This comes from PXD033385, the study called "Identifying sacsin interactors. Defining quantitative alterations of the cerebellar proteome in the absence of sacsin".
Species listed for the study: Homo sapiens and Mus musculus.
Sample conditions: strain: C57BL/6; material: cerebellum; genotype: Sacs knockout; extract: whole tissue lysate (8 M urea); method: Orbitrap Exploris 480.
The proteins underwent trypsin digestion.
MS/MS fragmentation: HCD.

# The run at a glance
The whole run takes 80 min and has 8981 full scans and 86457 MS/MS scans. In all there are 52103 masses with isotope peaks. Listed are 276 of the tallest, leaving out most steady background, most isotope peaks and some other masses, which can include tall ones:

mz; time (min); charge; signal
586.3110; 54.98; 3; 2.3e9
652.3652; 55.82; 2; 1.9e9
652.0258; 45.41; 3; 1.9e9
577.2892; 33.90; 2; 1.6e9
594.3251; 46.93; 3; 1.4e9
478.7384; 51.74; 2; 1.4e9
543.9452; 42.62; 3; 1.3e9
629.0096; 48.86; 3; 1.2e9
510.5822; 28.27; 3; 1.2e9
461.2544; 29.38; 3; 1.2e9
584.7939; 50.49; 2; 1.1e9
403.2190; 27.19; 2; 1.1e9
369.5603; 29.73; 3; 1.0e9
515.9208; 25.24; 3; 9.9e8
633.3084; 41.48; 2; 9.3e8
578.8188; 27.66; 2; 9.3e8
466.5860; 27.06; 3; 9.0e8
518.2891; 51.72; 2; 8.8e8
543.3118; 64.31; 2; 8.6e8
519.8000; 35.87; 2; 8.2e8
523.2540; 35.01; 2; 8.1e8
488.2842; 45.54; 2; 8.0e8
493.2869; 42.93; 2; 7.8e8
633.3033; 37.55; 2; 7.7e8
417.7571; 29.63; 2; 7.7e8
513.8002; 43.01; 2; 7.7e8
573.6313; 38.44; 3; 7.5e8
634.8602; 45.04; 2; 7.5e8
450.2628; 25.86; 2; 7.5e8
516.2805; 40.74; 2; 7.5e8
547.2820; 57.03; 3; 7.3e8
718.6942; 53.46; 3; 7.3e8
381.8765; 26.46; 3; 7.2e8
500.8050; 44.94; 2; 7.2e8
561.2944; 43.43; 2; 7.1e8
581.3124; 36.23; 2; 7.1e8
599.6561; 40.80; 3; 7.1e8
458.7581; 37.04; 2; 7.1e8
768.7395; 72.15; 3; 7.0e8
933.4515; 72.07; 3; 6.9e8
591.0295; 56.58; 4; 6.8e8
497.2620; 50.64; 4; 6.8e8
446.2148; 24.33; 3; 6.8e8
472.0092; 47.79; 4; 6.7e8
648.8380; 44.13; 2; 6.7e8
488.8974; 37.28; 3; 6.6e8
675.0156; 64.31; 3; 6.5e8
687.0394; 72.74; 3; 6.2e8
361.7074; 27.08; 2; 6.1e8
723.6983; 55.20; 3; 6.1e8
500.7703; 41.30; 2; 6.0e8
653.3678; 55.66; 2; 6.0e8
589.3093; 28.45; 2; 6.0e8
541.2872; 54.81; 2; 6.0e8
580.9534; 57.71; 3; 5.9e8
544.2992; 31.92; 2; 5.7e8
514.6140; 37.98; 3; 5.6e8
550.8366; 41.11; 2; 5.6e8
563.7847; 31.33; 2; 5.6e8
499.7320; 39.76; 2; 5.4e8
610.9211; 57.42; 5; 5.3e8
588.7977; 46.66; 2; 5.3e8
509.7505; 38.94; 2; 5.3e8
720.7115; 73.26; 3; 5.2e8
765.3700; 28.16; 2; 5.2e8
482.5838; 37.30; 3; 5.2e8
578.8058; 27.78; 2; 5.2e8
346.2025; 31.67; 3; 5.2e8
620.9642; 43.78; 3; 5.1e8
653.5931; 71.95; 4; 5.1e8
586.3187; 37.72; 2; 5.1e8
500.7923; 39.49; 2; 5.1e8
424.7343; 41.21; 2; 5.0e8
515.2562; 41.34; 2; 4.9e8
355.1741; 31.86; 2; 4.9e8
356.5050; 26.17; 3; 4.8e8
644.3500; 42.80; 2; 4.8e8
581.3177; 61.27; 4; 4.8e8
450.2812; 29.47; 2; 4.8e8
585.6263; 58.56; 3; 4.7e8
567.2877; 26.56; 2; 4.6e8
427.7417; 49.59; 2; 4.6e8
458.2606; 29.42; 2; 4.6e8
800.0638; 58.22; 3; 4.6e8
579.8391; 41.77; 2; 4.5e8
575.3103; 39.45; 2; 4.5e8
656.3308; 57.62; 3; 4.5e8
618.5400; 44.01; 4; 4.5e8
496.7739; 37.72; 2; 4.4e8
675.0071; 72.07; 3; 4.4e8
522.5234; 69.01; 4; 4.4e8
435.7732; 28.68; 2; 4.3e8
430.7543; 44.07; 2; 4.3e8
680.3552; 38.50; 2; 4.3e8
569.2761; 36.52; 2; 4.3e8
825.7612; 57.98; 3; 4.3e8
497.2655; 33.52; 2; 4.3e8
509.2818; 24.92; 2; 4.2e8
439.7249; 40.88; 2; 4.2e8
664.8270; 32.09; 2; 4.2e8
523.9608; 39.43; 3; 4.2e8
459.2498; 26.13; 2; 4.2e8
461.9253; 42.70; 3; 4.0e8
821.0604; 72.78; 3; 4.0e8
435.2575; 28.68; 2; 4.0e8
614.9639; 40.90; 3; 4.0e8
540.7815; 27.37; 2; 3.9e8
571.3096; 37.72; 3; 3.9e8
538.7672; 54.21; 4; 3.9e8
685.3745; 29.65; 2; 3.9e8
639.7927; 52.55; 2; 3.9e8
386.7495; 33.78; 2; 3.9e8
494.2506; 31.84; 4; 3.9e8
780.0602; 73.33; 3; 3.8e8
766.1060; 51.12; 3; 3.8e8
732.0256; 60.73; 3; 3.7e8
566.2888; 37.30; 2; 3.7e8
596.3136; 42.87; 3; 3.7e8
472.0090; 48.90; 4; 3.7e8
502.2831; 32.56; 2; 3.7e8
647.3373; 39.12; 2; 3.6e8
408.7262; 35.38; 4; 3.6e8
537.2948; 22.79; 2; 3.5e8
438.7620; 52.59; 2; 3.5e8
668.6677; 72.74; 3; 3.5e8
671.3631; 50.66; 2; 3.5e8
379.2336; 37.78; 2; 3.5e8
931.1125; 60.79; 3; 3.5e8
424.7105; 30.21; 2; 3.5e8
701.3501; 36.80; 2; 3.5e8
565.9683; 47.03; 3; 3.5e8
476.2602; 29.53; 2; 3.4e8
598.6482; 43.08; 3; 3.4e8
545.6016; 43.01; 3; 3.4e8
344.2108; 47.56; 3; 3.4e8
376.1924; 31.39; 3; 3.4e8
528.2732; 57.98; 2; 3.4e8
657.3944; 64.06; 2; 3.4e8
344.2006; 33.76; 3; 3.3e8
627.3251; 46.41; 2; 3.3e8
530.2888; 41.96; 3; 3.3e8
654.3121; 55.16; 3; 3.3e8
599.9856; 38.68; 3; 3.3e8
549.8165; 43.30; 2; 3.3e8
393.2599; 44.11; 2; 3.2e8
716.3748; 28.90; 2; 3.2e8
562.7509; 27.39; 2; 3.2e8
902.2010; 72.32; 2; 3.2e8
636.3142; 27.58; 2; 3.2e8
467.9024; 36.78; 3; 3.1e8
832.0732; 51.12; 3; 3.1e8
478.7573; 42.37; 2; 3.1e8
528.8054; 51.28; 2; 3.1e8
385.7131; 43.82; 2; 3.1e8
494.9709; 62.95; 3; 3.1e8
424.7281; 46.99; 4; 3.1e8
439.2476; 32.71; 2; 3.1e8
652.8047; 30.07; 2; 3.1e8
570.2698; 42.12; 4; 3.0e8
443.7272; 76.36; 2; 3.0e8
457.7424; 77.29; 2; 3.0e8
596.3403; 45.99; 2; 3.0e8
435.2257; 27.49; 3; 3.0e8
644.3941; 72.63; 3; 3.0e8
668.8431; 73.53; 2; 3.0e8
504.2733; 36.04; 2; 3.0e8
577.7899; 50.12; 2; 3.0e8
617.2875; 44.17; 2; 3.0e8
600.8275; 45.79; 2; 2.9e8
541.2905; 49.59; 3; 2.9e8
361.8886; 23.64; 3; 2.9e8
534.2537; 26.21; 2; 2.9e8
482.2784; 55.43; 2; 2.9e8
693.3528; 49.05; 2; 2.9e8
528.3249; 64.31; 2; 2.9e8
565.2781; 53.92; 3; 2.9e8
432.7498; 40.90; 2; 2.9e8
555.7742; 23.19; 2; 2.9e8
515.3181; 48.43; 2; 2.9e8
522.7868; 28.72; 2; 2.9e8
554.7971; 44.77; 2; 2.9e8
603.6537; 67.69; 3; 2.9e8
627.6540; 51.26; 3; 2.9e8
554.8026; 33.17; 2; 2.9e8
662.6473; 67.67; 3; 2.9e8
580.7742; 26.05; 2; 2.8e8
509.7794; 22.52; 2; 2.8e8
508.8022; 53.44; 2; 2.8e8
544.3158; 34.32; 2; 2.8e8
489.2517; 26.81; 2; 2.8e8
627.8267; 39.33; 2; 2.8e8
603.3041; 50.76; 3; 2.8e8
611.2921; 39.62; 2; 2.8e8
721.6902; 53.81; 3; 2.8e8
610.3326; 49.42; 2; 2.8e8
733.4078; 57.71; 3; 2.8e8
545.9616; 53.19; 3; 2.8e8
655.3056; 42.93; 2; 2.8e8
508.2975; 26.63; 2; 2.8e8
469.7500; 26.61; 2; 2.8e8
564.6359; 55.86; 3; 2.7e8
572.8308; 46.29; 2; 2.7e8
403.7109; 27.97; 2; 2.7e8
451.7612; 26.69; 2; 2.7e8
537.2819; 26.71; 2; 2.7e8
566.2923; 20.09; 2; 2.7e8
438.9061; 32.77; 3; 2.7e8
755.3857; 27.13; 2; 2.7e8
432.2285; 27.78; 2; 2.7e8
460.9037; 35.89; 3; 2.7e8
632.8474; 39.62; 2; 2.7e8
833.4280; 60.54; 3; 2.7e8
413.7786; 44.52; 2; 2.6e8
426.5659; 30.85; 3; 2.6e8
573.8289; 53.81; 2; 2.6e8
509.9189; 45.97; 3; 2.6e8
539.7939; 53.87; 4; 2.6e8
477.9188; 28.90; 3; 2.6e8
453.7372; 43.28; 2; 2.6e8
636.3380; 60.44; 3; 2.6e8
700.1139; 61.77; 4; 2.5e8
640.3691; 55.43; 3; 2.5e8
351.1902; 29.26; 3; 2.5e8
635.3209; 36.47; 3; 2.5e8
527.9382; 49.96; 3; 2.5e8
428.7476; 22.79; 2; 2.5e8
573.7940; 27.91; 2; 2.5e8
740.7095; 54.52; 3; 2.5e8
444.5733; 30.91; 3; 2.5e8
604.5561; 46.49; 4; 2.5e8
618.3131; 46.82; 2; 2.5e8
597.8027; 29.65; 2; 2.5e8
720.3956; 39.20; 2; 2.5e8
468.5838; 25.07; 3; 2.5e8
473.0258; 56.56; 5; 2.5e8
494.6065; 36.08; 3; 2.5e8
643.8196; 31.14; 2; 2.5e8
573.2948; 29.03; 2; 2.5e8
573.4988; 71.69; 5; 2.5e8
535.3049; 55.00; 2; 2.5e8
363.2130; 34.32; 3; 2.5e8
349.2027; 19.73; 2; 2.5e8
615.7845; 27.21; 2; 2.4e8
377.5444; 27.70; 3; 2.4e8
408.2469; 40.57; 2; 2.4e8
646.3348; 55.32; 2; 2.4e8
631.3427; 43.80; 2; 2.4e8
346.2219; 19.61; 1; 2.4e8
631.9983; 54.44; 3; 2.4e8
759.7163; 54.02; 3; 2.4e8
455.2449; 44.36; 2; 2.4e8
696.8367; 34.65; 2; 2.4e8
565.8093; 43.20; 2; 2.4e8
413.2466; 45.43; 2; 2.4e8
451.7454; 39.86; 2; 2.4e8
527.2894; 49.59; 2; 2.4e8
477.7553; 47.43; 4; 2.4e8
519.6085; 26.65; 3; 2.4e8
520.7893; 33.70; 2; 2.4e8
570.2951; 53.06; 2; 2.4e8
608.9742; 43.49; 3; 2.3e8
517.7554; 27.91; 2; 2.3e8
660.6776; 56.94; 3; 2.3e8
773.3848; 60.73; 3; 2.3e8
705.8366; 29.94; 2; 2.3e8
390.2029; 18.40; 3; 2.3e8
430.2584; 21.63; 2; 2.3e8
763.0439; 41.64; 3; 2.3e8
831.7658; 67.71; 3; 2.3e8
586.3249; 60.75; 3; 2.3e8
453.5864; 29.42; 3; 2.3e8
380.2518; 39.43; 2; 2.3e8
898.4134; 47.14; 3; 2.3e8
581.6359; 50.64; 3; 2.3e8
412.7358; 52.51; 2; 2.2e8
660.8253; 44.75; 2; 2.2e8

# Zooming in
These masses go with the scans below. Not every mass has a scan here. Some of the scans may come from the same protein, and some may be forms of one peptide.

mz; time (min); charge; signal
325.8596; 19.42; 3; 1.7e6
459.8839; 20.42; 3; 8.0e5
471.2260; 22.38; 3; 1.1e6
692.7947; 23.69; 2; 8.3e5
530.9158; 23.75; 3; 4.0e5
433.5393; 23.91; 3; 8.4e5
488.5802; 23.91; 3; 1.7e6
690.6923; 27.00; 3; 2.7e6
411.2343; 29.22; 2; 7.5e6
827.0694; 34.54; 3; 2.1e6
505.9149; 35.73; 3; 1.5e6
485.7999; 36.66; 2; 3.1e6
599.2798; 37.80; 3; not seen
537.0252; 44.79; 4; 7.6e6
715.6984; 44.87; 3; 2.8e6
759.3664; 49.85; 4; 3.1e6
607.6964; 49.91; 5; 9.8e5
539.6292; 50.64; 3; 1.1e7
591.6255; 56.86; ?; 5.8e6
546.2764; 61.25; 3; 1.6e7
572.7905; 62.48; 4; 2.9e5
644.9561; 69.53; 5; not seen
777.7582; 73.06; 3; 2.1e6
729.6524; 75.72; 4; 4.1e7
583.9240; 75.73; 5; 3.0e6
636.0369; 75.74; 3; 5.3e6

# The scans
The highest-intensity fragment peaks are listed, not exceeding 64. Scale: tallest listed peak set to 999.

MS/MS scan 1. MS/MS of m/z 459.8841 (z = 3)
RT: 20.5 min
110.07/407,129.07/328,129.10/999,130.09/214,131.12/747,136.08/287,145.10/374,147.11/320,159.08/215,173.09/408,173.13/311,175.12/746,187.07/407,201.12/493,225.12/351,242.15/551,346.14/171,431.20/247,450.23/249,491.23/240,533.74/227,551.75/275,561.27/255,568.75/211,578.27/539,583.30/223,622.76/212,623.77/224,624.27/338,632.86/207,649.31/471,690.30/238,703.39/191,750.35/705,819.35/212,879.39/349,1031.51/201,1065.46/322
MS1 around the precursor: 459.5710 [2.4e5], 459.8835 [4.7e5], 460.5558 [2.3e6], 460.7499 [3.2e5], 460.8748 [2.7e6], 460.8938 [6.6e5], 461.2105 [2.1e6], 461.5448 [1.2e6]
Fragment assignments:
- imm. H, 110.07
- internal AG, 129.07
- imm. Y, 136.08
- internal TA-CO, 145.10
- internal AS, 159.08
- internal TA, 173.09
- y1, 175.12
- internal GE, 187.07
- b2-NH3, 225.12
- b2, 242.15
- y7-H2O^2, 431.20
- y3, 491.23
- y10^2, 568.75
- y4, 578.27
- y11-H2O^2, 623.77
- y11-NH3^2, 624.27
- y5, 649.31
- y6, 750.35
- y7, 879.39
- y9, 1065.46
What it could be:
#1 LQAGEETASH[+15.9949]YR	fair, 75%
From: Neurochondrin (Ncdn, Q9Z0E0), if the peptide is right

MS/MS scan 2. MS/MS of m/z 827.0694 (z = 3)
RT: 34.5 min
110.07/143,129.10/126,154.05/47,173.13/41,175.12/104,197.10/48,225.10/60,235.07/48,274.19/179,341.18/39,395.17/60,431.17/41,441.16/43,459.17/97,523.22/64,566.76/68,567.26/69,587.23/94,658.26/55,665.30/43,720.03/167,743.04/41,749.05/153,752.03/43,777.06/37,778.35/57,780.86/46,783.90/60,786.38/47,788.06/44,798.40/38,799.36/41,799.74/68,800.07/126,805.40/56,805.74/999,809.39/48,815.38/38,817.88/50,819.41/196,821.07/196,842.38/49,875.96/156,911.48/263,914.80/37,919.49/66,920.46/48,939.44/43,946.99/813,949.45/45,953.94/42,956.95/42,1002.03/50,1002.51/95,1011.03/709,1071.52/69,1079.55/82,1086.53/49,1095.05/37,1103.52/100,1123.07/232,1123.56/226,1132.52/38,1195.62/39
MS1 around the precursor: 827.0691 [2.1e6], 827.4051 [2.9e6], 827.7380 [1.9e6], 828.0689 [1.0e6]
Fragment assignments:
- imm. H, 110.07
- y1, 175.12
- internal SH-CO, 197.10
- internal SH, 225.10
- b2, 235.07
- y2, 274.19
- b4-CH4SO, 395.17
- a4, 431.17
- b4-H2O, 441.16
- b4, 459.17
- b5-CH4SO, 523.22
- b5, 587.23
- b6, 658.26
- b7-CH4SO, 665.30
- y21^3, 749.05
- b14^2, 780.86
- y14^2, 783.90
- precursor-CH4SO^3, 805.74
- b15^2, 809.39
- y15^2, 819.41
- precursor-H2O^3, 821.07
- b8, 842.38
- y16^2, 875.96
- y17^2, 911.48
- y9, 919.49
- y18^2, 946.99
- b18^2, 953.94
- y19-H2O^2, 1002.03
- y19-NH3^2, 1002.51
- y19^2, 1011.03
- y20^2, 1079.55
- b21^2, 1103.52
- y21^2, 1123.07
What it could be:
#1 SM[+15.9949]SHQAAIASQRFEGTTSLGEVR	firm, 99%
From: Vacuolar protein sorting-associated protein 26B (Vps26b, Q8C0E2)

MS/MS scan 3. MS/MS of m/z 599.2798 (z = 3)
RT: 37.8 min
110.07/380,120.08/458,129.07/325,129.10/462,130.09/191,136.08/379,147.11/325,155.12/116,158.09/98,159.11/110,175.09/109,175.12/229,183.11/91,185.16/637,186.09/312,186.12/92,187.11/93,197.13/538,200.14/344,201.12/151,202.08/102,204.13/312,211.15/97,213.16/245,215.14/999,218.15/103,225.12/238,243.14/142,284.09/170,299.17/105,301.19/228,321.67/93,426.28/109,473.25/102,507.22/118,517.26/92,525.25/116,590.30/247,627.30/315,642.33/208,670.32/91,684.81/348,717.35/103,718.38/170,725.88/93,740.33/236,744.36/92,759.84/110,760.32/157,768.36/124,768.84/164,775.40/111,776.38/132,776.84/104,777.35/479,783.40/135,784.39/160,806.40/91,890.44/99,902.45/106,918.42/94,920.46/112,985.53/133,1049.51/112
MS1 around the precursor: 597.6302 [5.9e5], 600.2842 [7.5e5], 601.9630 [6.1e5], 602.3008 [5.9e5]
Fragment assignments:
- imm. F, 120.08
- y1-H2O, 129.10
- y1-NH3, 130.09
- y1, 147.11
- y2-H2O, 186.12
- y2-NH3, 187.11
- y2, 204.13
- a2, 215.14
- b2-H2O, 225.12
- b2, 243.14
- internal IGQ, 299.17
- y8^2, 525.25
- y10^2, 627.30
- y11^2, 684.81
- y6, 718.38
- y12-NH3^2, 740.33
- y13-NH3^2, 768.84
- y13^2, 777.35
- y7-H2O, 902.45
- y7, 920.46
- y8, 1049.51
What it could be:
#1 EIGQDGFEW[+15.9949]QRTEGK	fair, 75%
From: Microtubule-associated protein (Map4, E9PZ43), if the peptide is right

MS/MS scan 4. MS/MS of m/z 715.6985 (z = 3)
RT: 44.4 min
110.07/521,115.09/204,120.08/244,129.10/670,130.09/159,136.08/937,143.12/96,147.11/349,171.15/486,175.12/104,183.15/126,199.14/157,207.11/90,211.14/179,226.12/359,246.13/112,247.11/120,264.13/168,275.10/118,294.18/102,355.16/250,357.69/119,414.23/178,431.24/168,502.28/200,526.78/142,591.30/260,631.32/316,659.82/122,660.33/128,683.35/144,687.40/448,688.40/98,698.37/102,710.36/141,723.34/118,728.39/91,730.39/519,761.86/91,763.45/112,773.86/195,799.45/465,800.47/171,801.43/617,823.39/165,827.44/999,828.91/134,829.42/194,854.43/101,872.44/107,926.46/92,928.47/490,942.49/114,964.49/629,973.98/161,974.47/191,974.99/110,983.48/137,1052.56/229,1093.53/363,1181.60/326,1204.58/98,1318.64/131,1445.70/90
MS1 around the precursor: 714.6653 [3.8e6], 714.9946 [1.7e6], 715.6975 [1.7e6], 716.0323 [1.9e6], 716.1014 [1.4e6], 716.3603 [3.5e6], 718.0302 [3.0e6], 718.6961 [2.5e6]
Fragment assignments:
- imm. H, 110.07
- imm. F, 120.08
- y1-H2O, 129.10
- y1-NH3, 130.09
- imm. Y, 136.08
- y1, 147.11
- a2, 171.15
- internal LP-CO, 183.15
- b2, 199.14
- internal LP, 211.14
- internal PQ, 226.12
- y2, 294.18
- internal PQE, 355.16
- b6^2, 357.69
- b7^2, 414.23
- y3, 431.24
- y4, 502.28
- b9^2, 526.78
- b10^2, 591.30
- y5, 631.32
- y11^2, 659.82
- y11^2 13C, 660.33
- y6, 730.39
- b7-CH4SO, 763.45
- a7, 799.45
- y7, 801.43
- b7, 827.44
- b16^2, 926.46
- y8, 964.49
- y16^2, 973.98
- b9, 1052.56
- y9, 1093.53
- b10, 1181.60
- y11, 1318.64
What it could be:
#1 VVDRPM[+15.9949]LPQEYAVEAHFK	firm, 99%
From: ArfGAP with dual PH domains 1 (Adap1, E9PY16)

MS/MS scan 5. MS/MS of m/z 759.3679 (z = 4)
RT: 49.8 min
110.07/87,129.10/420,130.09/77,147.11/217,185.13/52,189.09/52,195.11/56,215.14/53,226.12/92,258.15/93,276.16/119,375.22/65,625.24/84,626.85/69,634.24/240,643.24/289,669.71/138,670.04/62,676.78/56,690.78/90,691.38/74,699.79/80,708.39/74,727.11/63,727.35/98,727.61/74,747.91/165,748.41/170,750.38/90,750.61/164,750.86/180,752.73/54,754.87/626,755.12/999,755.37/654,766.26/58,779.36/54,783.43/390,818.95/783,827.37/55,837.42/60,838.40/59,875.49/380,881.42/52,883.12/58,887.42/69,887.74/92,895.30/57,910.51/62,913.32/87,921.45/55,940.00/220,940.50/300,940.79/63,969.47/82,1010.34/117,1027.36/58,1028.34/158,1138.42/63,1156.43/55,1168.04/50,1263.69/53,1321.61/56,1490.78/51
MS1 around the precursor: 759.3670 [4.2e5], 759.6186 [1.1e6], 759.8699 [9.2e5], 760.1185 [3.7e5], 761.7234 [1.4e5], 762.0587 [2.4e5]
Fragment assignments:
- imm. H, 110.07
- y1-H2O, 129.10
- y1-NH3, 130.09
- y1, 147.11
- internal IA, 185.13
- a2, 189.09
- y2-H2O, 258.15
- y2, 276.16
- y3, 375.22
- y11^2, 626.85
- b11-H2O^2, 634.24
- b11^2, 643.24
- y18^3, 669.71
- b12-H2O^2, 690.78
- b12^2, 699.79
- y13^2, 747.91
- y13^2 13C, 748.41
- precursor-H2O^4, 754.87
- precursor-NH3^4, 755.12
- precursor-NH3^4 13C, 755.37
- b7-H2O, 766.26
- y14^2, 783.43
- y15^2, 818.95
- b15^2, 827.37
- y16^2, 875.49
- b24^3, 887.42
- b8-H2O, 895.30
- y8, 910.51
- b8, 913.32
- y17^2, 940.00
- y17^2 13C, 940.50
- b9-H2O, 1010.34
- b9, 1028.34
- b10-H2O, 1138.42
- b10, 1156.43
- b21^2, 1168.04
- b24-H2O^2, 1321.61
What it could be:
#1 ESGDHEEEDKEIAALEGERPLPVEVEK	firm, 99%
From: Hepatoma-derived growth factor (Hdgf, P51859)

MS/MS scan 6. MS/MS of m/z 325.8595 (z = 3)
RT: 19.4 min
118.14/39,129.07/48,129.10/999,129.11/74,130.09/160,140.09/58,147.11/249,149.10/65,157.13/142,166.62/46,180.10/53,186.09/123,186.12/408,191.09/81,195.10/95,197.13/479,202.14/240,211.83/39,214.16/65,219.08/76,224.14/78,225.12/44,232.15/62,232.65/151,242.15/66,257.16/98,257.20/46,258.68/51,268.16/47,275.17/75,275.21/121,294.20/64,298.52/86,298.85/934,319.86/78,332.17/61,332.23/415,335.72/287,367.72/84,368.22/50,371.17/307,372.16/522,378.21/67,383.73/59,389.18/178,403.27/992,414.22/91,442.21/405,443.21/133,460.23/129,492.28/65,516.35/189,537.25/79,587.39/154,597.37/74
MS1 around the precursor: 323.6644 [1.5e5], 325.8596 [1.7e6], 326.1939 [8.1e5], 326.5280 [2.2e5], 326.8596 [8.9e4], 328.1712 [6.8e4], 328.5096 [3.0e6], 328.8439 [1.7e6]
Fragment assignments:
- internal AG, 129.07
- y1-H2O, 129.10
- y1-NH3, 130.09
- y1, 147.11
- y3^2, 166.62
- internal GK, 186.12
- internal M[+15.9949]A-CO, 191.09
- y4^2, 202.14
- a2, 214.16
- internal M[+15.9949]A, 219.08
- b2-H2O, 224.14
- b2-NH3, 225.12
- b2, 242.15
- internal AGK, 257.16
- y2-H2O, 257.20
- y5^2, 258.68
- y2, 275.21
- y6^2, 294.20
- precursor-H2O^3, 319.86
- y3, 332.23
- y7-CH4SO^2, 335.72
- y7^2, 367.72
- b3-H2O, 371.17
- b3-NH3, 372.16
- b3, 389.18
- y4, 403.27
- b4-H2O, 442.21
- b4, 460.23
- y5, 516.35
- y6, 587.39
What it could be:
#1 QLM[+15.9949]ALAGKK	firm, 99%
From: Microtubule-associated protein (Map4, E9PZ43)

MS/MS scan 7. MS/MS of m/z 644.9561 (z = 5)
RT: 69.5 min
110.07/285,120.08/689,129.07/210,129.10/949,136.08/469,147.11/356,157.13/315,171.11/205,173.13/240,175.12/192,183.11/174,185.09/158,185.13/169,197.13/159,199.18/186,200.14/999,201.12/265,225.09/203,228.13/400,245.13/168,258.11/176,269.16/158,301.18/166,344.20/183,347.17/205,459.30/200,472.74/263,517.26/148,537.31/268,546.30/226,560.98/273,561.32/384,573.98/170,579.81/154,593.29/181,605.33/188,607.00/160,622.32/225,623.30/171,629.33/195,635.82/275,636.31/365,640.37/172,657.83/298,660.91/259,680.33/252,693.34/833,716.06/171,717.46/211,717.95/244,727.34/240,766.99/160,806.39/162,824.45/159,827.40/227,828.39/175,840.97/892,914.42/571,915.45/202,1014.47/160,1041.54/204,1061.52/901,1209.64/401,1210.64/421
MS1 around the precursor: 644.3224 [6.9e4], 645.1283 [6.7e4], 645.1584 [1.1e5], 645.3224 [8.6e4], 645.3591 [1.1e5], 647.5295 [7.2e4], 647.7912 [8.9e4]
Fragment assignments:
- imm. F, 120.08
- y1-H2O, 129.10
- y1, 147.11
- internal PFV, 344.20
- b5^2, 347.17
- y4, 459.30
- b8^2, 472.74
- b4, 546.30
- y15^3, 560.98
- y15^3 13C, 561.32
- y11^2, 605.33
- internal PPGLQE, 622.32
- b11^2, 657.83
- b5, 693.34
- y15^2, 840.97
- y9, 1041.54
- y11, 1209.64
- y11 13C, 1210.64
What it could be:
#1 LREFM[+15.9949]PPGLQELIPFVKPAPIDQEPSKK	good, 90%
From: Serine--tRNA ligase, cytoplasmic (Sars1, P26638)

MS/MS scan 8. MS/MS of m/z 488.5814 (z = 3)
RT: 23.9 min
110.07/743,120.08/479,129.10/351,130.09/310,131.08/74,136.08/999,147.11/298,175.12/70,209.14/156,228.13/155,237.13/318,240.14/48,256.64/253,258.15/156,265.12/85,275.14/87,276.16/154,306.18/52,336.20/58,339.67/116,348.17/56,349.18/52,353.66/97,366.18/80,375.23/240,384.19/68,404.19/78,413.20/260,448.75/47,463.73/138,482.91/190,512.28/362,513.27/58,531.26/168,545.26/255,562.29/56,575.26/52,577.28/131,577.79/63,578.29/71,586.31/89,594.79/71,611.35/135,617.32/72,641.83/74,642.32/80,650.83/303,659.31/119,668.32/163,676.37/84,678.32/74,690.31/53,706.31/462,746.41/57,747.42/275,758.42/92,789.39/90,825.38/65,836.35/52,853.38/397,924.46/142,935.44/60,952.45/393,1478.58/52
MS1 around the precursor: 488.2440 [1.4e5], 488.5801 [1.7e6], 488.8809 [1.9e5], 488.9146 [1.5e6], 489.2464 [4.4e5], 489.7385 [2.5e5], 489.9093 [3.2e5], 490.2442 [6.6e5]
Fragment assignments:
- imm. H, 110.07
- imm. F, 120.08
- y1-H2O, 129.10
- y1-NH3, 130.09
- imm. Y, 136.08
- y1, 147.11
- internal VH-CO, 209.14
- internal VH, 237.13
- y4^2, 256.64
- y2-H2O, 258.15
- a2, 265.12
- y2, 276.16
- y5^2, 306.18
- internal VHV, 336.20
- internal HVE-H2O, 348.17
- b5^2, 353.66
- internal HVE, 366.18
- y3, 375.23
- precursor-NH3^3, 482.91
- y4, 512.28
- b8^2, 545.26
- b4, 577.28
- y9-NH3^2, 577.79
- y9-NH3^2 13C, 578.29
- y9^2, 586.31
- b9^2, 594.79
- y5, 611.35
- y10-H2O^2, 641.83
- y10-NH3^2, 642.32
- y10^2, 650.83
- b10^2, 659.31
- a5, 678.32
- b5, 706.31
- y6, 758.42
- a6, 825.38
- b6-NH3, 836.35
- b6, 853.38
- a7, 924.46
- b7-NH3, 935.44
- b7, 952.45
What it could be:
#1 YERQEFVHVEK	firm, 99%
From: ArfGAP with dual PH domains 1 (Adap1, E9PY16)

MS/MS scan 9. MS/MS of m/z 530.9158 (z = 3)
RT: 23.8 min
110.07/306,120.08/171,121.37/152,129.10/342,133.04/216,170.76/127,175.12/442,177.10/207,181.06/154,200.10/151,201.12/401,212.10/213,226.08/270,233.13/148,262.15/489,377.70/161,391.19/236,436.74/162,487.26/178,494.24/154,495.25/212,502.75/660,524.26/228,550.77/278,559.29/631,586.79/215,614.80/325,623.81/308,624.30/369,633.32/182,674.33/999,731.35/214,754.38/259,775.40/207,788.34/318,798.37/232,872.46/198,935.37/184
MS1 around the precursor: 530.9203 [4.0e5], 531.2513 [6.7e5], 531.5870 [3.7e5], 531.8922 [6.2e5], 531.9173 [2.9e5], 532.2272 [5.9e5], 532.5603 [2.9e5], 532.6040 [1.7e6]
Fragment assignments:
- y1, 175.12
- b2-H2O, 226.08
- y2, 262.15
- y3, 391.19
- y4-NH3, 487.26
- y8^2, 495.25
- y9-NH3^2, 550.77
- y9^2, 559.29
- y10-H2O^2, 614.80
- y10^2, 623.81
- y10^2 13C, 624.30
- y5, 633.32
- y11^2, 674.33
- y12^2, 731.35
What it could be:
#1 ENTEQRAEEIESR	firm, 99%
From: Liprin-alpha 1 (Ppfia1, B8QI33)

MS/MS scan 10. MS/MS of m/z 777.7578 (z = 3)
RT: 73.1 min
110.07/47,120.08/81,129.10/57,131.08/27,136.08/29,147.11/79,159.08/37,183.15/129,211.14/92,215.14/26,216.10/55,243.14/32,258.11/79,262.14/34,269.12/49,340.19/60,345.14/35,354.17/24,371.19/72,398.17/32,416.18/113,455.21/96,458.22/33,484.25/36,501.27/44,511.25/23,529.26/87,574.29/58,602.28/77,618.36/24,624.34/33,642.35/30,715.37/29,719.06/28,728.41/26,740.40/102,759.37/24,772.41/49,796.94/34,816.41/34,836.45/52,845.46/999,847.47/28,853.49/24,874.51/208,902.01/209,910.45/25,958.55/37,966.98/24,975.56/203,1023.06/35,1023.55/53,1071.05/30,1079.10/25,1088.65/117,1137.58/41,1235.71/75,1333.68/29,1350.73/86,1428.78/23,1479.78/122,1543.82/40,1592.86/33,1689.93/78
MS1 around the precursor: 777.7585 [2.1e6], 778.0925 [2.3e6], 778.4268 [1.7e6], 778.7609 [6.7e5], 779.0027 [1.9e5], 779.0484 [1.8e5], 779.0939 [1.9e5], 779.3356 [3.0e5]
Fragment assignments:
- imm. F, 120.08
- y1-H2O, 129.10
- a2, 131.08
- y1, 147.11
- b2, 159.08
- internal IP-CO, 183.15
- internal IP, 211.14
- internal IT, 215.14
- internal SQ, 216.10
- internal EL, 243.14
- internal QE, 258.11
- y2, 262.14
- b3-H2O, 269.12
- internal PIE, 340.19
- internal SQE, 345.14
- internal QEL, 371.19
- b4-H2O, 398.17
- b4, 416.18
- internal PIED, 455.21
- internal SQEL, 458.22
- a5, 501.27
- b5-H2O, 511.25
- b5, 529.26
- internal PIEDF, 602.28
- y10^2, 618.36
- b6-H2O, 624.34
- b6, 642.35
- internal PVRFLD, 728.41
- y12^2, 740.40
- y13^2, 796.94
- y14-H2O^2, 836.45
- y14^2, 845.46
- y7, 874.51
- y15^2, 902.01
- y16^2, 958.55
- y8, 975.56
- y17^2, 1023.06
- y17^2 13C, 1023.55
- y9, 1088.65
- y10, 1235.71
- y11, 1350.73
- y12, 1479.78
- y13, 1592.86
- y14, 1689.93
What it could be:
#1 ASQELIPIEDFITPVRFLDK	firm, 99%
From: Large ribosomal subunit protein mL40 (Mrpl40, Q9Z2Q5)

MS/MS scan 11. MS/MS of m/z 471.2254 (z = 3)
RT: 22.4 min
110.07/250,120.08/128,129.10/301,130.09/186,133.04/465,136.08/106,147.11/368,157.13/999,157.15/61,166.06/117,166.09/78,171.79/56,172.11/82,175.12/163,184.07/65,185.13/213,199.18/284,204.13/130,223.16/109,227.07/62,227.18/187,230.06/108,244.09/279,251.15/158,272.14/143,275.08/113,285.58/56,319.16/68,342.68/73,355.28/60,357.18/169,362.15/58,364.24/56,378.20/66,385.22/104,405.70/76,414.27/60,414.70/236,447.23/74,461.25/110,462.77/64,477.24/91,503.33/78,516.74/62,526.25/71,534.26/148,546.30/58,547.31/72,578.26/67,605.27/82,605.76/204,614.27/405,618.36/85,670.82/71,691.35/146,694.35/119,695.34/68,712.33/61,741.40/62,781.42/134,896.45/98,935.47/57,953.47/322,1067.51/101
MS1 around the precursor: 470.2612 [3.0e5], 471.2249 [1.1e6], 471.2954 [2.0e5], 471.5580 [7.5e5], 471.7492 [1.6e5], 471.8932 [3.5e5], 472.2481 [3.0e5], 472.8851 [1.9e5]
Fragment assignments:
- y1-H2O, 129.10
- y1-NH3, 130.09
- imm. C(cam), 133.04
- imm. Y, 136.08
- y1, 147.11
- a2, 157.13
- b2, 185.13
- internal DR, 272.14
- internal C[+57.0215]N, 275.08
- y8^2, 477.24
- y4, 503.33
- y9^2, 534.26
- y10-H2O^2, 605.27
- y10-NH3^2, 605.76
- y10^2, 614.27
- y5, 618.36
- y11^2, 670.82
- y6, 781.42
- y7, 896.45
- y8, 953.47
- y9, 1067.51
What it could be:
#1 ALC[+57.0215]NGDYDRTVK	firm, 99%
From: Copine-9 (Cpne9, Q1RLL3)

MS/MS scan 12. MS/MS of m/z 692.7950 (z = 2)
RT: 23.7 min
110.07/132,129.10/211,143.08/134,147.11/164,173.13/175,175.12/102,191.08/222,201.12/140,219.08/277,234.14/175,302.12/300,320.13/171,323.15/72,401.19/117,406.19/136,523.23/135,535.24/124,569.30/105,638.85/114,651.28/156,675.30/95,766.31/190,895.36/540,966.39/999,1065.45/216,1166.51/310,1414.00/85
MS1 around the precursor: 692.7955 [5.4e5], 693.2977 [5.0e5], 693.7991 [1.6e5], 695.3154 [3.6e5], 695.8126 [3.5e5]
Fragment assignments:
- internal TV-CO, 173.13
- y1, 175.12
- a2, 191.08
- internal TV, 201.12
- b2, 219.08
- b3-H2O, 302.12
- b3, 320.13
- b4-H2O, 401.19
- y5, 523.23
- y6, 651.28
- y7, 766.31
- y8, 895.36
- y9, 966.39
- y10, 1065.45
- y11, 1166.51
What it could be:
#1 SMTVAEDQSASCR	firm, 99%
From: Microtubule-associated protein (Map4, E9PZ43)

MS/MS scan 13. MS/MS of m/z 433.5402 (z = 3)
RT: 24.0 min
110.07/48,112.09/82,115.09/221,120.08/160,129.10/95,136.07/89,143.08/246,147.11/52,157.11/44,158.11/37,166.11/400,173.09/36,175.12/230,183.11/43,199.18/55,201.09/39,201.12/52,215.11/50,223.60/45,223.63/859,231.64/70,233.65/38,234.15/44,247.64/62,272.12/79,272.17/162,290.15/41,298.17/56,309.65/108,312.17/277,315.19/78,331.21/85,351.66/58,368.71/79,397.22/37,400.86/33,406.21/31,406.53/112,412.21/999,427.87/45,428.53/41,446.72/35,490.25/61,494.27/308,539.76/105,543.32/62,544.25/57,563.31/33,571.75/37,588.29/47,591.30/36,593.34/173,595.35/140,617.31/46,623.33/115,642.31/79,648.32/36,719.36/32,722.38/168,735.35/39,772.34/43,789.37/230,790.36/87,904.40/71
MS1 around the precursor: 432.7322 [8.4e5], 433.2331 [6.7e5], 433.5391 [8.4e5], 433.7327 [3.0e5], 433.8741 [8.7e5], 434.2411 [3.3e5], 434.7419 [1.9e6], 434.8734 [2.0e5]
Fragment assignments:
- imm. R-NH3, 112.09
- imm. F, 120.08
- y1-H2O, 157.11
- y2^2, 166.11
- y1, 175.12
- y3-NH3^2, 215.11
- y3^2, 223.63
- a2, 315.19
- precursor-CH4SO^3, 412.21
- b3, 490.25
- y8-CH4SO^2, 539.76
- y4-NH3, 544.25
- a4, 563.31
- y8^2, 571.75
- b4, 591.30
- b6-CH4SO, 789.37
- b7-CH4SO, 904.40
What it could be:
#1 RWFTM[+15.9949]DDRR	firm, 99%
From: ArfGAP with dual PH domains 1 (Adap1, E9PY16)
Probably co-isolated: AAEVYGVR (2+), giving b2 143.08, b3 272.12, y3 331.21, y4 494.27, y5 593.34, y6 722.38

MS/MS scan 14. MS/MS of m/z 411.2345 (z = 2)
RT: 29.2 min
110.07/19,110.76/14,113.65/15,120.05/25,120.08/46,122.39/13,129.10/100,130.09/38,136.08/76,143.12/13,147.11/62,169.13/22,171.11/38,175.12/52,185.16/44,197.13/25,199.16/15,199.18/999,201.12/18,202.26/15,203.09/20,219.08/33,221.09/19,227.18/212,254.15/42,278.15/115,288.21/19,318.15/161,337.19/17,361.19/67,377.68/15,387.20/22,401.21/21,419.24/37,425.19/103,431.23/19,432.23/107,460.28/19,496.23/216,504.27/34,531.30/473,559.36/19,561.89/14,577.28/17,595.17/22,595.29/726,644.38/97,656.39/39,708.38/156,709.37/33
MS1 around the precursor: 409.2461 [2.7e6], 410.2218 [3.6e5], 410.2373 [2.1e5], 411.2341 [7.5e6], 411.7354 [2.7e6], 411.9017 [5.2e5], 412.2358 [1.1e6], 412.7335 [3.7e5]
Fragment assignments:
- y1-H2O, 129.10
- y1-NH3, 130.09
- internal VA-CO, 143.12
- y1, 147.11
- internal VA, 171.11
- a2, 199.18
- internal AM[+15.9949], 219.08
- b2, 227.18
- y2, 278.15
- internal VAM[+15.9949], 318.15
- y3-CH4SO, 361.19
- y3, 425.19
- internal IVAM[+15.9949], 431.23
- y4-CH4SO, 432.23
- y4, 496.23
- y5-CH4SO, 531.30
- y5, 595.29
- y6-CH4SO, 644.38
- y6, 708.38
What it could be:
#1 LIVAM[+15.9949]MK	good, 95%
From: Annexin A5 (Anxa5, P48036)

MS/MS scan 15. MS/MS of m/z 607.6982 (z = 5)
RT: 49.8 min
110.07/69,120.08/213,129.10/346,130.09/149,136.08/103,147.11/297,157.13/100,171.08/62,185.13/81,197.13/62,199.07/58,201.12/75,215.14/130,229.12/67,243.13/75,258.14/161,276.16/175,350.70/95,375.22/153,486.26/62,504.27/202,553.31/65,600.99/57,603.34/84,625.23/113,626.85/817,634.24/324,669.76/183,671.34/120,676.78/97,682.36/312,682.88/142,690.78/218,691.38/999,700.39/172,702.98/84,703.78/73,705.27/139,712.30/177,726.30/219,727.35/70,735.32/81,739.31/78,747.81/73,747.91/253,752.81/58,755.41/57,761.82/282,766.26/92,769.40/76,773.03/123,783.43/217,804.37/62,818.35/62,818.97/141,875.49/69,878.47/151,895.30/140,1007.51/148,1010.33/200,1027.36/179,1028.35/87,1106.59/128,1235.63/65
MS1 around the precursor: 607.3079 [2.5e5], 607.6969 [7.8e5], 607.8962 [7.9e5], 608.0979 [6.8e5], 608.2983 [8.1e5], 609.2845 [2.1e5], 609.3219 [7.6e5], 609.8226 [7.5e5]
The same neutral mass as scan 5, at another charge and at about the same time. The peaks in common include that scan's b9, y1, y2, y3, y11^2, y13^2, y14^2 and y16^2.
Fragment assignments:
- imm. H, 110.07
- y1-H2O, 129.10
- y1-NH3, 130.09
- y1, 147.11
- internal IA-CO, 157.13
- internal IA, 185.13
- internal PV, 197.13
- b2-H2O, 199.07
- internal VE-CO, 201.12
- internal EI-CO, 215.14
- internal VE, 229.12
- internal EI, 243.13
- y2-H2O, 258.14
- y2, 276.16
- y6^2, 350.70
- y3, 375.22
- y4-H2O, 486.26
- y4, 504.27
- y5, 603.34
- y11^2, 626.85
- b11-H2O^2, 634.24
- y12-H2O^2, 682.36
- b12-H2O^2, 690.78
- y12^2, 691.38
- y6, 700.39
- b13-H2O^2, 726.30
- y13^2, 747.91
- b14-H2O^2, 761.82
- b7-H2O, 766.26
- y14^2, 783.43
- y16^2, 875.49
- b8-H2O, 895.30
- b9-H2O, 1010.33
- b9, 1028.35
What it could be:
#1 ESGDHEEEDKEIAALEGERPLPVEVEK	good, 90%
From: Hepatoma-derived growth factor (Hdgf, P51859)

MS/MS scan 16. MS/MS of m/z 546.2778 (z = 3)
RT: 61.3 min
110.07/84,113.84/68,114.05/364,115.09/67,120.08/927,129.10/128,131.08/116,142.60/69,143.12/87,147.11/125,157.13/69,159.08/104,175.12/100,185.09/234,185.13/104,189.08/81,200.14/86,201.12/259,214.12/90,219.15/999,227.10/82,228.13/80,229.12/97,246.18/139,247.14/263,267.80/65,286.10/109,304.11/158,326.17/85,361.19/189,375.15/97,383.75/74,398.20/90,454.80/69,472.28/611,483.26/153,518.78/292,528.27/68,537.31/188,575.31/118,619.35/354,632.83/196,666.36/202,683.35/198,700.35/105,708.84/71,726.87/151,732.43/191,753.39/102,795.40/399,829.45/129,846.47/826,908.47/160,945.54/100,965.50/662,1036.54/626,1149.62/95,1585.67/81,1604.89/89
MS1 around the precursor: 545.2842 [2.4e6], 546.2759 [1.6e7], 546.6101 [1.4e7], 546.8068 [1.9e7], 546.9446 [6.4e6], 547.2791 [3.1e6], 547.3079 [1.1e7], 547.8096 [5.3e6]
Fragment assignments:
- b1, 114.05
- imm. F, 120.08
- y1-H2O, 129.10
- internal AS-CO, 131.08
- y1, 147.11
- internal IA-CO, 157.13
- internal AS, 159.08
- b2, 185.09
- internal IA, 185.13
- internal DI-CO, 201.12
- internal DI, 229.12
- internal STD-H2O, 286.10
- internal STD, 304.11
- internal ASTD, 375.15
- y6^2, 398.20
- y8^2, 483.26
- y9^2, 518.78
- y4, 537.31
- y10^2, 575.31
- y11^2, 632.83
- y5, 666.36
- y12^2, 683.35
- y13^2, 726.87
- y14-H2O^2, 753.39
- y6, 795.40
- y7, 908.47
- y8, 965.50
- y9, 1036.54
- y10, 1149.62
What it could be:
#1 [+42.0106]-AASTDIAGLEESFRK	firm, 99%
From: Tubulin polymerization-promoting protein family member 3 (Tppp3, Q9CRB6)
Probably co-isolated: FVNLFPEVK (2+), giving y2 246.18, b2 247.14, b3 361.19, y4 472.28, y5 619.35, y6 732.43, y7 846.47, y8 945.54

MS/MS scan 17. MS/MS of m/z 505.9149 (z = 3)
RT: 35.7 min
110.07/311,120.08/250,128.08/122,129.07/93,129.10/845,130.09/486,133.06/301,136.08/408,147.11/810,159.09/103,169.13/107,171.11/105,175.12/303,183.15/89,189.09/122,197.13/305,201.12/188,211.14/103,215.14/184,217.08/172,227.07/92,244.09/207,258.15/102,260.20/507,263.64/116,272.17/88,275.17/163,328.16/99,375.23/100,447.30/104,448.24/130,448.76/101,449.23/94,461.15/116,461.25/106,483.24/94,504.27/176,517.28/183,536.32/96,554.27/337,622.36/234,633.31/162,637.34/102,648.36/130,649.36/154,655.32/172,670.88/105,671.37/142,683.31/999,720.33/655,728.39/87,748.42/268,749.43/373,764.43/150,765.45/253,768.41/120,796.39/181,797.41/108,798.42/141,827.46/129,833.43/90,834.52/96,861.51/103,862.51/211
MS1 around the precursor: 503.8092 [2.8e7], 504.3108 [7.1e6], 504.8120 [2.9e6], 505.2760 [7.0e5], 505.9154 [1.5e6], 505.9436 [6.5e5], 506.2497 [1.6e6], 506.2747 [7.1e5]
Fragment assignments:
- y1-H2O, 129.10
- y1-NH3, 130.09
- imm. Y, 136.08
- y1, 147.11
- y2, 260.20
- y3, 375.23
- internal SEED, 461.15
- b3, 483.24
- y4, 504.27
- b4, 554.27
- y5, 633.31
- a5, 655.32
- b5, 683.31
- y6, 720.33
- a6, 768.41
- b6, 796.39
- y7, 833.43
What it could be:
#1 YRYAELSEEDLK	firm, 99%
From: NAD kinase 2, mitochondrial (Nadk2, Q8C5H8)

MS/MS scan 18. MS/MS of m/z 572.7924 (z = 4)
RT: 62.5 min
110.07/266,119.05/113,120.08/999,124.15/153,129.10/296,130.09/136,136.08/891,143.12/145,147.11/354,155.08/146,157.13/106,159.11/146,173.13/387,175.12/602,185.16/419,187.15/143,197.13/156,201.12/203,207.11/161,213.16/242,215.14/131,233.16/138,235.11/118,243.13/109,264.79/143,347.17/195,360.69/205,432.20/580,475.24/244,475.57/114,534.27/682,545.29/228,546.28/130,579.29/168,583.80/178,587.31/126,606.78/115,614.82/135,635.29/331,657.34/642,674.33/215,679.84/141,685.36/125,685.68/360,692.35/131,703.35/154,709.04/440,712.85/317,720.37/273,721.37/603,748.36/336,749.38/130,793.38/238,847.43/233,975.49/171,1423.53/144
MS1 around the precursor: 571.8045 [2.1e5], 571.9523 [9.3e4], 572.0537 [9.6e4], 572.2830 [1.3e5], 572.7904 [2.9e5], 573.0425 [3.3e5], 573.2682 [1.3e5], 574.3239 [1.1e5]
Fragment assignments:
- imm. F, 120.08
- imm. Y, 136.08
- y1, 175.12
- internal IV-CO, 185.16
- internal VP, 197.13
- a2, 207.11
- internal IV, 213.16
- b2, 235.11
- y8^2, 534.27
- y9^2, 583.80
- b5, 635.29
- y10^2, 657.34
- y16^3, 685.36
- y17^3, 709.04
- y11-NH3^2, 712.85
- a6, 720.37
- y11^2, 721.37
- b6, 748.36
- b7, 847.43
- b8, 975.49
What it could be:
#1 YAERDIVQFVPFRDYVDR	firm, 99%
From: Copine-9 (Cpne9, Q1RLL3)

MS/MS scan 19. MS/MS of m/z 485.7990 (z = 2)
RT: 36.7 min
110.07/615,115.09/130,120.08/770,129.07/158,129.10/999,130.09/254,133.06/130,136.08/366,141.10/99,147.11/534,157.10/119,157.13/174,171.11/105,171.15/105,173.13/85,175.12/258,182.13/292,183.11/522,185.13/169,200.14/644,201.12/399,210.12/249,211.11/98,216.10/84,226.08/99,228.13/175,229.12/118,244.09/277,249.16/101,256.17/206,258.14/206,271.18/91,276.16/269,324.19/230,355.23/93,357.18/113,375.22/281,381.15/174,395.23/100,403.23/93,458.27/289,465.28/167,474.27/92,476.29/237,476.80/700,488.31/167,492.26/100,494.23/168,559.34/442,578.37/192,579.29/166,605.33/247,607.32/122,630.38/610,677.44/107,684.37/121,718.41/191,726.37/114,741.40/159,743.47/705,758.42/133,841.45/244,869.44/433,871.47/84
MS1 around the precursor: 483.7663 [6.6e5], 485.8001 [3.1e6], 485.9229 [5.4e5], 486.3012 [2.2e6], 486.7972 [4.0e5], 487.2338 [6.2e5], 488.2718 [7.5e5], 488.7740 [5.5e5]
Fragment assignments:
- y1-H2O, 129.10
- y1-NH3, 130.09
- y1, 147.11
- a2, 200.14
- b2-H2O, 210.12
- b2-NH3, 211.11
- b2, 228.13
- internal LAA, 256.17
- y2-H2O, 258.14
- y2, 276.16
- b3-NH3, 324.19
- internal VLAA, 355.23
- y3, 375.22
- b4-NH3, 395.23
- precursor-H2O^2, 476.80
- y4, 488.31
- y5, 559.34
- b6-H2O, 578.37
- y6, 630.38
- b7-H2O, 677.44
- y7, 743.47
What it could be:
#1 QVLAAIVEK	firm, 99%
From: Phosphoacetylglucosamine mutase (Pgm3, Q9CYR6)

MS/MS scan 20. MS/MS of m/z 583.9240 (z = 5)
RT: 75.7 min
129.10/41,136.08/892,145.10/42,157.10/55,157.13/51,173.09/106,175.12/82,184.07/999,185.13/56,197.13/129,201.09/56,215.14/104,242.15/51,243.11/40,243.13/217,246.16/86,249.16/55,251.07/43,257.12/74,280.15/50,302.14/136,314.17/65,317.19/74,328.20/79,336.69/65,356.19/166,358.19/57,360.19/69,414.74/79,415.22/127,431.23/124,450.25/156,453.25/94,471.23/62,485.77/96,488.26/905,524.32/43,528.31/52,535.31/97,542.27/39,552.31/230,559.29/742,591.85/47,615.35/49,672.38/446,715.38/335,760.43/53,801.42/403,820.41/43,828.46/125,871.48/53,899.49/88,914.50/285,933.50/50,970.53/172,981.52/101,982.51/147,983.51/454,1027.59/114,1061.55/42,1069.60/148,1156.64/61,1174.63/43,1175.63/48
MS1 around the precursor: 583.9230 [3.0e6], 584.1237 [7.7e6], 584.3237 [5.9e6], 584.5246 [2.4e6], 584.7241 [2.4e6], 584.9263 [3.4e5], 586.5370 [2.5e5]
Fragment assignments:
- a2, 129.10
- imm. Y, 136.08
- internal TA-CO, 145.10
- b2, 157.10
- internal LA-CO, 157.13
- internal TA, 173.09
- y1, 175.12
- internal LA, 185.13
- internal PV, 197.13
- internal AE, 201.09
- internal LT, 215.14
- internal AAV, 242.15
- internal AGN, 243.11
- internal LE, 243.13
- y2, 246.16
- internal NAA, 257.12
- y6^2, 280.15
- internal TAE, 302.14
- internal AEI, 314.17
- y3, 317.19
- a5, 328.20
- y7^2, 336.69
- b5, 356.19
- internal PVY, 360.19
- internal LTAE, 415.22
- y4, 431.23
- b6, 453.25
- y5-NH3, 471.23
- y5, 488.26
- a7, 524.32
- y6-NH3, 542.27
- b7, 552.31
- y6, 559.29
- internal PVYLAA, 615.35
- y7, 672.38
- b8, 715.38
- y8, 801.42
- b9, 828.46
- b10, 899.49
- y9, 914.50
- b11, 970.53
- y10, 1027.59
- b12, 1069.60
- y11, 1156.64
What it could be:
#1 VGAGAPVYLAAVLEYLTAEILELAGNAAR	firm, 99%
From: Histone H2AX (H2ax, P27661) (or a close relative)

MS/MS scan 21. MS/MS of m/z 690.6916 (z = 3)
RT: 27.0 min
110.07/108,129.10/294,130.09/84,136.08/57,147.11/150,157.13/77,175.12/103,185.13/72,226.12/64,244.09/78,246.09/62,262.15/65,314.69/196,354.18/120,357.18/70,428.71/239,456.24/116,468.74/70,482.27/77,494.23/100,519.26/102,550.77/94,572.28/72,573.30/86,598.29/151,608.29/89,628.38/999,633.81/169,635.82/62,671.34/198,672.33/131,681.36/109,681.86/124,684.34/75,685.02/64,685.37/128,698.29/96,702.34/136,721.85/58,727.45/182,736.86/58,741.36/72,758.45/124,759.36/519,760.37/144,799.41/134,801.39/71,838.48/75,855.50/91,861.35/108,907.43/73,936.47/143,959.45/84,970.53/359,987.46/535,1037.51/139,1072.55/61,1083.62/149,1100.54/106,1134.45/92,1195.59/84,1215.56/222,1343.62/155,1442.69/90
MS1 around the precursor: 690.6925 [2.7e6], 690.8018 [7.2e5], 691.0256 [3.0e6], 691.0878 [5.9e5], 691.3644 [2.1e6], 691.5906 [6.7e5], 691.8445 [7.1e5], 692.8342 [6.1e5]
Fragment assignments:
- y1-H2O, 129.10
- y1-NH3, 130.09
- y1, 147.11
- internal PQ, 226.12
- internal DQ, 244.09
- y5^2, 314.69
- internal PQQ, 354.18
- internal LDQ, 357.18
- b8^2, 428.71
- internal PQQK, 482.27
- b9^2, 494.23
- b10^2, 550.77
- b5, 573.30
- b11^2, 608.29
- y5, 628.38
- b6-H2O, 684.34
- precursor-NH3^3, 685.02
- b6, 702.34
- b13^2, 721.85
- y6, 727.45
- b7-H2O, 741.36
- b7, 759.36
- y7-NH3, 838.48
- y7, 855.50
- a9, 959.45
- y8, 970.53
- b9, 987.46
- a10, 1072.55
- y9, 1083.62
- b10, 1100.54
- b11, 1215.56
- b12, 1343.62
- b13, 1442.69
What it could be:
#1 LRSSEEGPMLDQVPQQKK	firm, 99%
From: Microtubule-associated protein (Map4, E9PZ43)

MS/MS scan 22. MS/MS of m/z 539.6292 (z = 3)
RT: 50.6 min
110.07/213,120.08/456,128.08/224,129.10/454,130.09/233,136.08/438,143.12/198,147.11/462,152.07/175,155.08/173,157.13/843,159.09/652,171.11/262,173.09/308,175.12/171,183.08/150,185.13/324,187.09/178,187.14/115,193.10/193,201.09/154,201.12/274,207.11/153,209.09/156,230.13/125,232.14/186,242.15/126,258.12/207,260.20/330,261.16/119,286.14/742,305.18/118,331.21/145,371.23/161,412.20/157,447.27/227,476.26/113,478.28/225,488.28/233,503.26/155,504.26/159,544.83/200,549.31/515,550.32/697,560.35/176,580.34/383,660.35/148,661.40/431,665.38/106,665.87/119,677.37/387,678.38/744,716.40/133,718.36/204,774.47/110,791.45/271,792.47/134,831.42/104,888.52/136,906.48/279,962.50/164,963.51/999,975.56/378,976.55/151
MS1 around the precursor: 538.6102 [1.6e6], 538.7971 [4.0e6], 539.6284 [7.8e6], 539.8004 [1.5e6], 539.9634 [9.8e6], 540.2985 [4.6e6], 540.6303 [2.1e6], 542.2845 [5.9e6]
Fragment assignments:
- y1-H2O, 129.10
- y1-NH3, 130.09
- y1, 147.11
- imm. W, 159.09
- a2, 173.09
- b2-H2O, 183.08
- b2, 201.09
- y6^2, 331.21
- y4, 447.27
- y9^2, 488.28
- y10^2, 544.83
- y5, 560.35
- y11^2, 580.34
- y6, 661.40
- y7, 774.47
- y8, 888.52
- y9, 975.56
What it could be:
#1 EAAWAISNLTISGRK	firm, 99%
From: Importin subunit alpha-3 (Kpna4, O35343) (or a close relative)
Probably co-isolated: IGDLQAFVGR (2+), giving b2 171.11, y1 175.12, y2 232.14, b3 286.14, y4 478.28, y5 549.31, y6 677.37, y9 962.50

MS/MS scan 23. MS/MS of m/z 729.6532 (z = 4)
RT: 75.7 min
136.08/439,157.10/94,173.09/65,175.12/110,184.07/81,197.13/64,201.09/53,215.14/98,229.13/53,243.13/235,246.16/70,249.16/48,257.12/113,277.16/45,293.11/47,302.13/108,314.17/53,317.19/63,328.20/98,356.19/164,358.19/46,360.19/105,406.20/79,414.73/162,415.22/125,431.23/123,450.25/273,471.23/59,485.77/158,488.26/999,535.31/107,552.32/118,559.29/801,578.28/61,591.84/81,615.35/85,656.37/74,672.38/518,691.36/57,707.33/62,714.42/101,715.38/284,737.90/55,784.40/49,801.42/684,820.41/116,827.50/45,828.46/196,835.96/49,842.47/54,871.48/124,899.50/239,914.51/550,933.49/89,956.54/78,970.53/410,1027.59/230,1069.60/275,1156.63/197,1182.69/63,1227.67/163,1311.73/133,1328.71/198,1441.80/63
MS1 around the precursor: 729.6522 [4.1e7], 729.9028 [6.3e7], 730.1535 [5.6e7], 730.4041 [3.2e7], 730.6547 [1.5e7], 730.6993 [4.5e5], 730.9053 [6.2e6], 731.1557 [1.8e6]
Same neutral mass as scan 20, in a different charge state and at about the same time. The peaks in common include that scan's y4, y5, y6, y7, y8, y9, y10 and y11.
Fragment assignments:
- imm. Y, 136.08
- b2, 157.10
- internal TA, 173.09
- y1, 175.12
- internal PV, 197.13
- internal AE, 201.09
- internal LT, 215.14
- y2-NH3, 229.13
- internal LE, 243.13
- y2, 246.16
- internal YL-CO, 249.16
- internal NAA, 257.12
- internal YL, 277.16
- internal EY, 293.11
- internal TAE, 302.13
- internal AEI, 314.17
- y3, 317.19
- a5, 328.20
- b5, 356.19
- internal PVY, 360.19
- internal LEY, 406.20
- y4, 431.23
- y5-NH3, 471.23
- y5, 488.26
- b7, 552.32
- y6, 559.29
- internal PVYLAA, 615.35
- y7, 672.38
- b8, 715.38
- y8-NH3, 784.40
- y8, 801.42
- b9, 828.46
- b10, 899.50
- y9, 914.51
- b11, 970.53
- y10, 1027.59
- b12, 1069.60
- y11, 1156.63
- b13, 1182.69
- y12, 1227.67
- b14, 1311.73
- y13, 1328.71
- y14, 1441.80
What it could be:
#1 VGAGAPVYLAAVLEYLTAEILELAGNAAR	firm, 99%
From: Histone H2AX (H2ax, P27661) (or a close relative)

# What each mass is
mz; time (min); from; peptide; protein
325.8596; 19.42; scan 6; QLM[+15.9949]ALAGKK; Map4
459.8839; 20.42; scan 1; LQAGEETASH[+15.9949]YR (uncertain); Ncdn, if the peptide is right
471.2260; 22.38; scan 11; ALC[+57.0215]NGDYDRTVK; Cpne9
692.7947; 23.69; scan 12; SMTVAEDQSASCR; Map4
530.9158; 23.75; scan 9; ENTEQRAEEIESR; Ppfia1
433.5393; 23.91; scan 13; RWFTM[+15.9949]DDRR; Adap1
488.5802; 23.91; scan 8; YERQEFVHVEK; Adap1
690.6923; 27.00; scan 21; LRSSEEGPMLDQVPQQKK; Map4
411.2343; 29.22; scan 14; LIVAM[+15.9949]MK; Anxa5
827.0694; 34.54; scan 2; SM[+15.9949]SHQAAIASQRFEGTTSLGEVR; Vps26b
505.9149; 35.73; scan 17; YRYAELSEEDLK; Nadk2
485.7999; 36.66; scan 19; QVLAAIVEK; Pgm3
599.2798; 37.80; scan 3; EIGQDGFEW[+15.9949]QRTEGK (uncertain); Map4, if the peptide is right
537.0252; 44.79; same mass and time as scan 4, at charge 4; VVDRPM[+15.9949]LPQEYAVEAHFK; Adap1
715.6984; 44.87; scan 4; VVDRPM[+15.9949]LPQEYAVEAHFK; Adap1
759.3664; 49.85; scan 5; ESGDHEEEDKEIAALEGERPLPVEVEK; Hdgf
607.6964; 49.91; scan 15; ESGDHEEEDKEIAALEGERPLPVEVEK; Hdgf
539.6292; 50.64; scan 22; EAAWAISNLTISGRK; Kpna4 (or a close relative)
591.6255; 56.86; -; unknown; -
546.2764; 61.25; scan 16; [+42.0106]-AASTDIAGLEESFRK; Tppp3
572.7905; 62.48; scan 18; YAERDIVQFVPFRDYVDR; Cpne9
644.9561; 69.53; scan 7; LREFM[+15.9949]PPGLQELIPFVKPAPIDQEPSKK; Sars1
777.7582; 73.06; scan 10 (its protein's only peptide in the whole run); ASQELIPIEDFITPVRFLDK; Mrpl40 (rests on one peptide)
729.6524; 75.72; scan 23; VGAGAPVYLAAVLEYLTAEILELAGNAAR; H2ax (or a close relative)
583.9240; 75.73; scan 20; VGAGAPVYLAAVLEYLTAEILELAGNAAR; H2ax (or a close relative)
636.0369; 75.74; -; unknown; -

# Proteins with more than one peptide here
- Scans 4, 8 and 13: 3 peptides of ArfGAP with dual PH domains 1 (Adap1, E9PY16). These scans cover residues 113-123, 273-281 and 354-371 of its 374 residues.
- Scans 6, 12 and 21: 3 peptides of Microtubule-associated protein (Map4, E9PZ43). These scans cover residues 274-291, 352-364 and 455-463 of its 933 residues. Scan 3 may belong here too.
- Scans 11 and 18: 2 peptides of Copine-9 (Cpne9, Q1RLL3). These scans cover residues 209-220 and 485-502 of its 553 residues.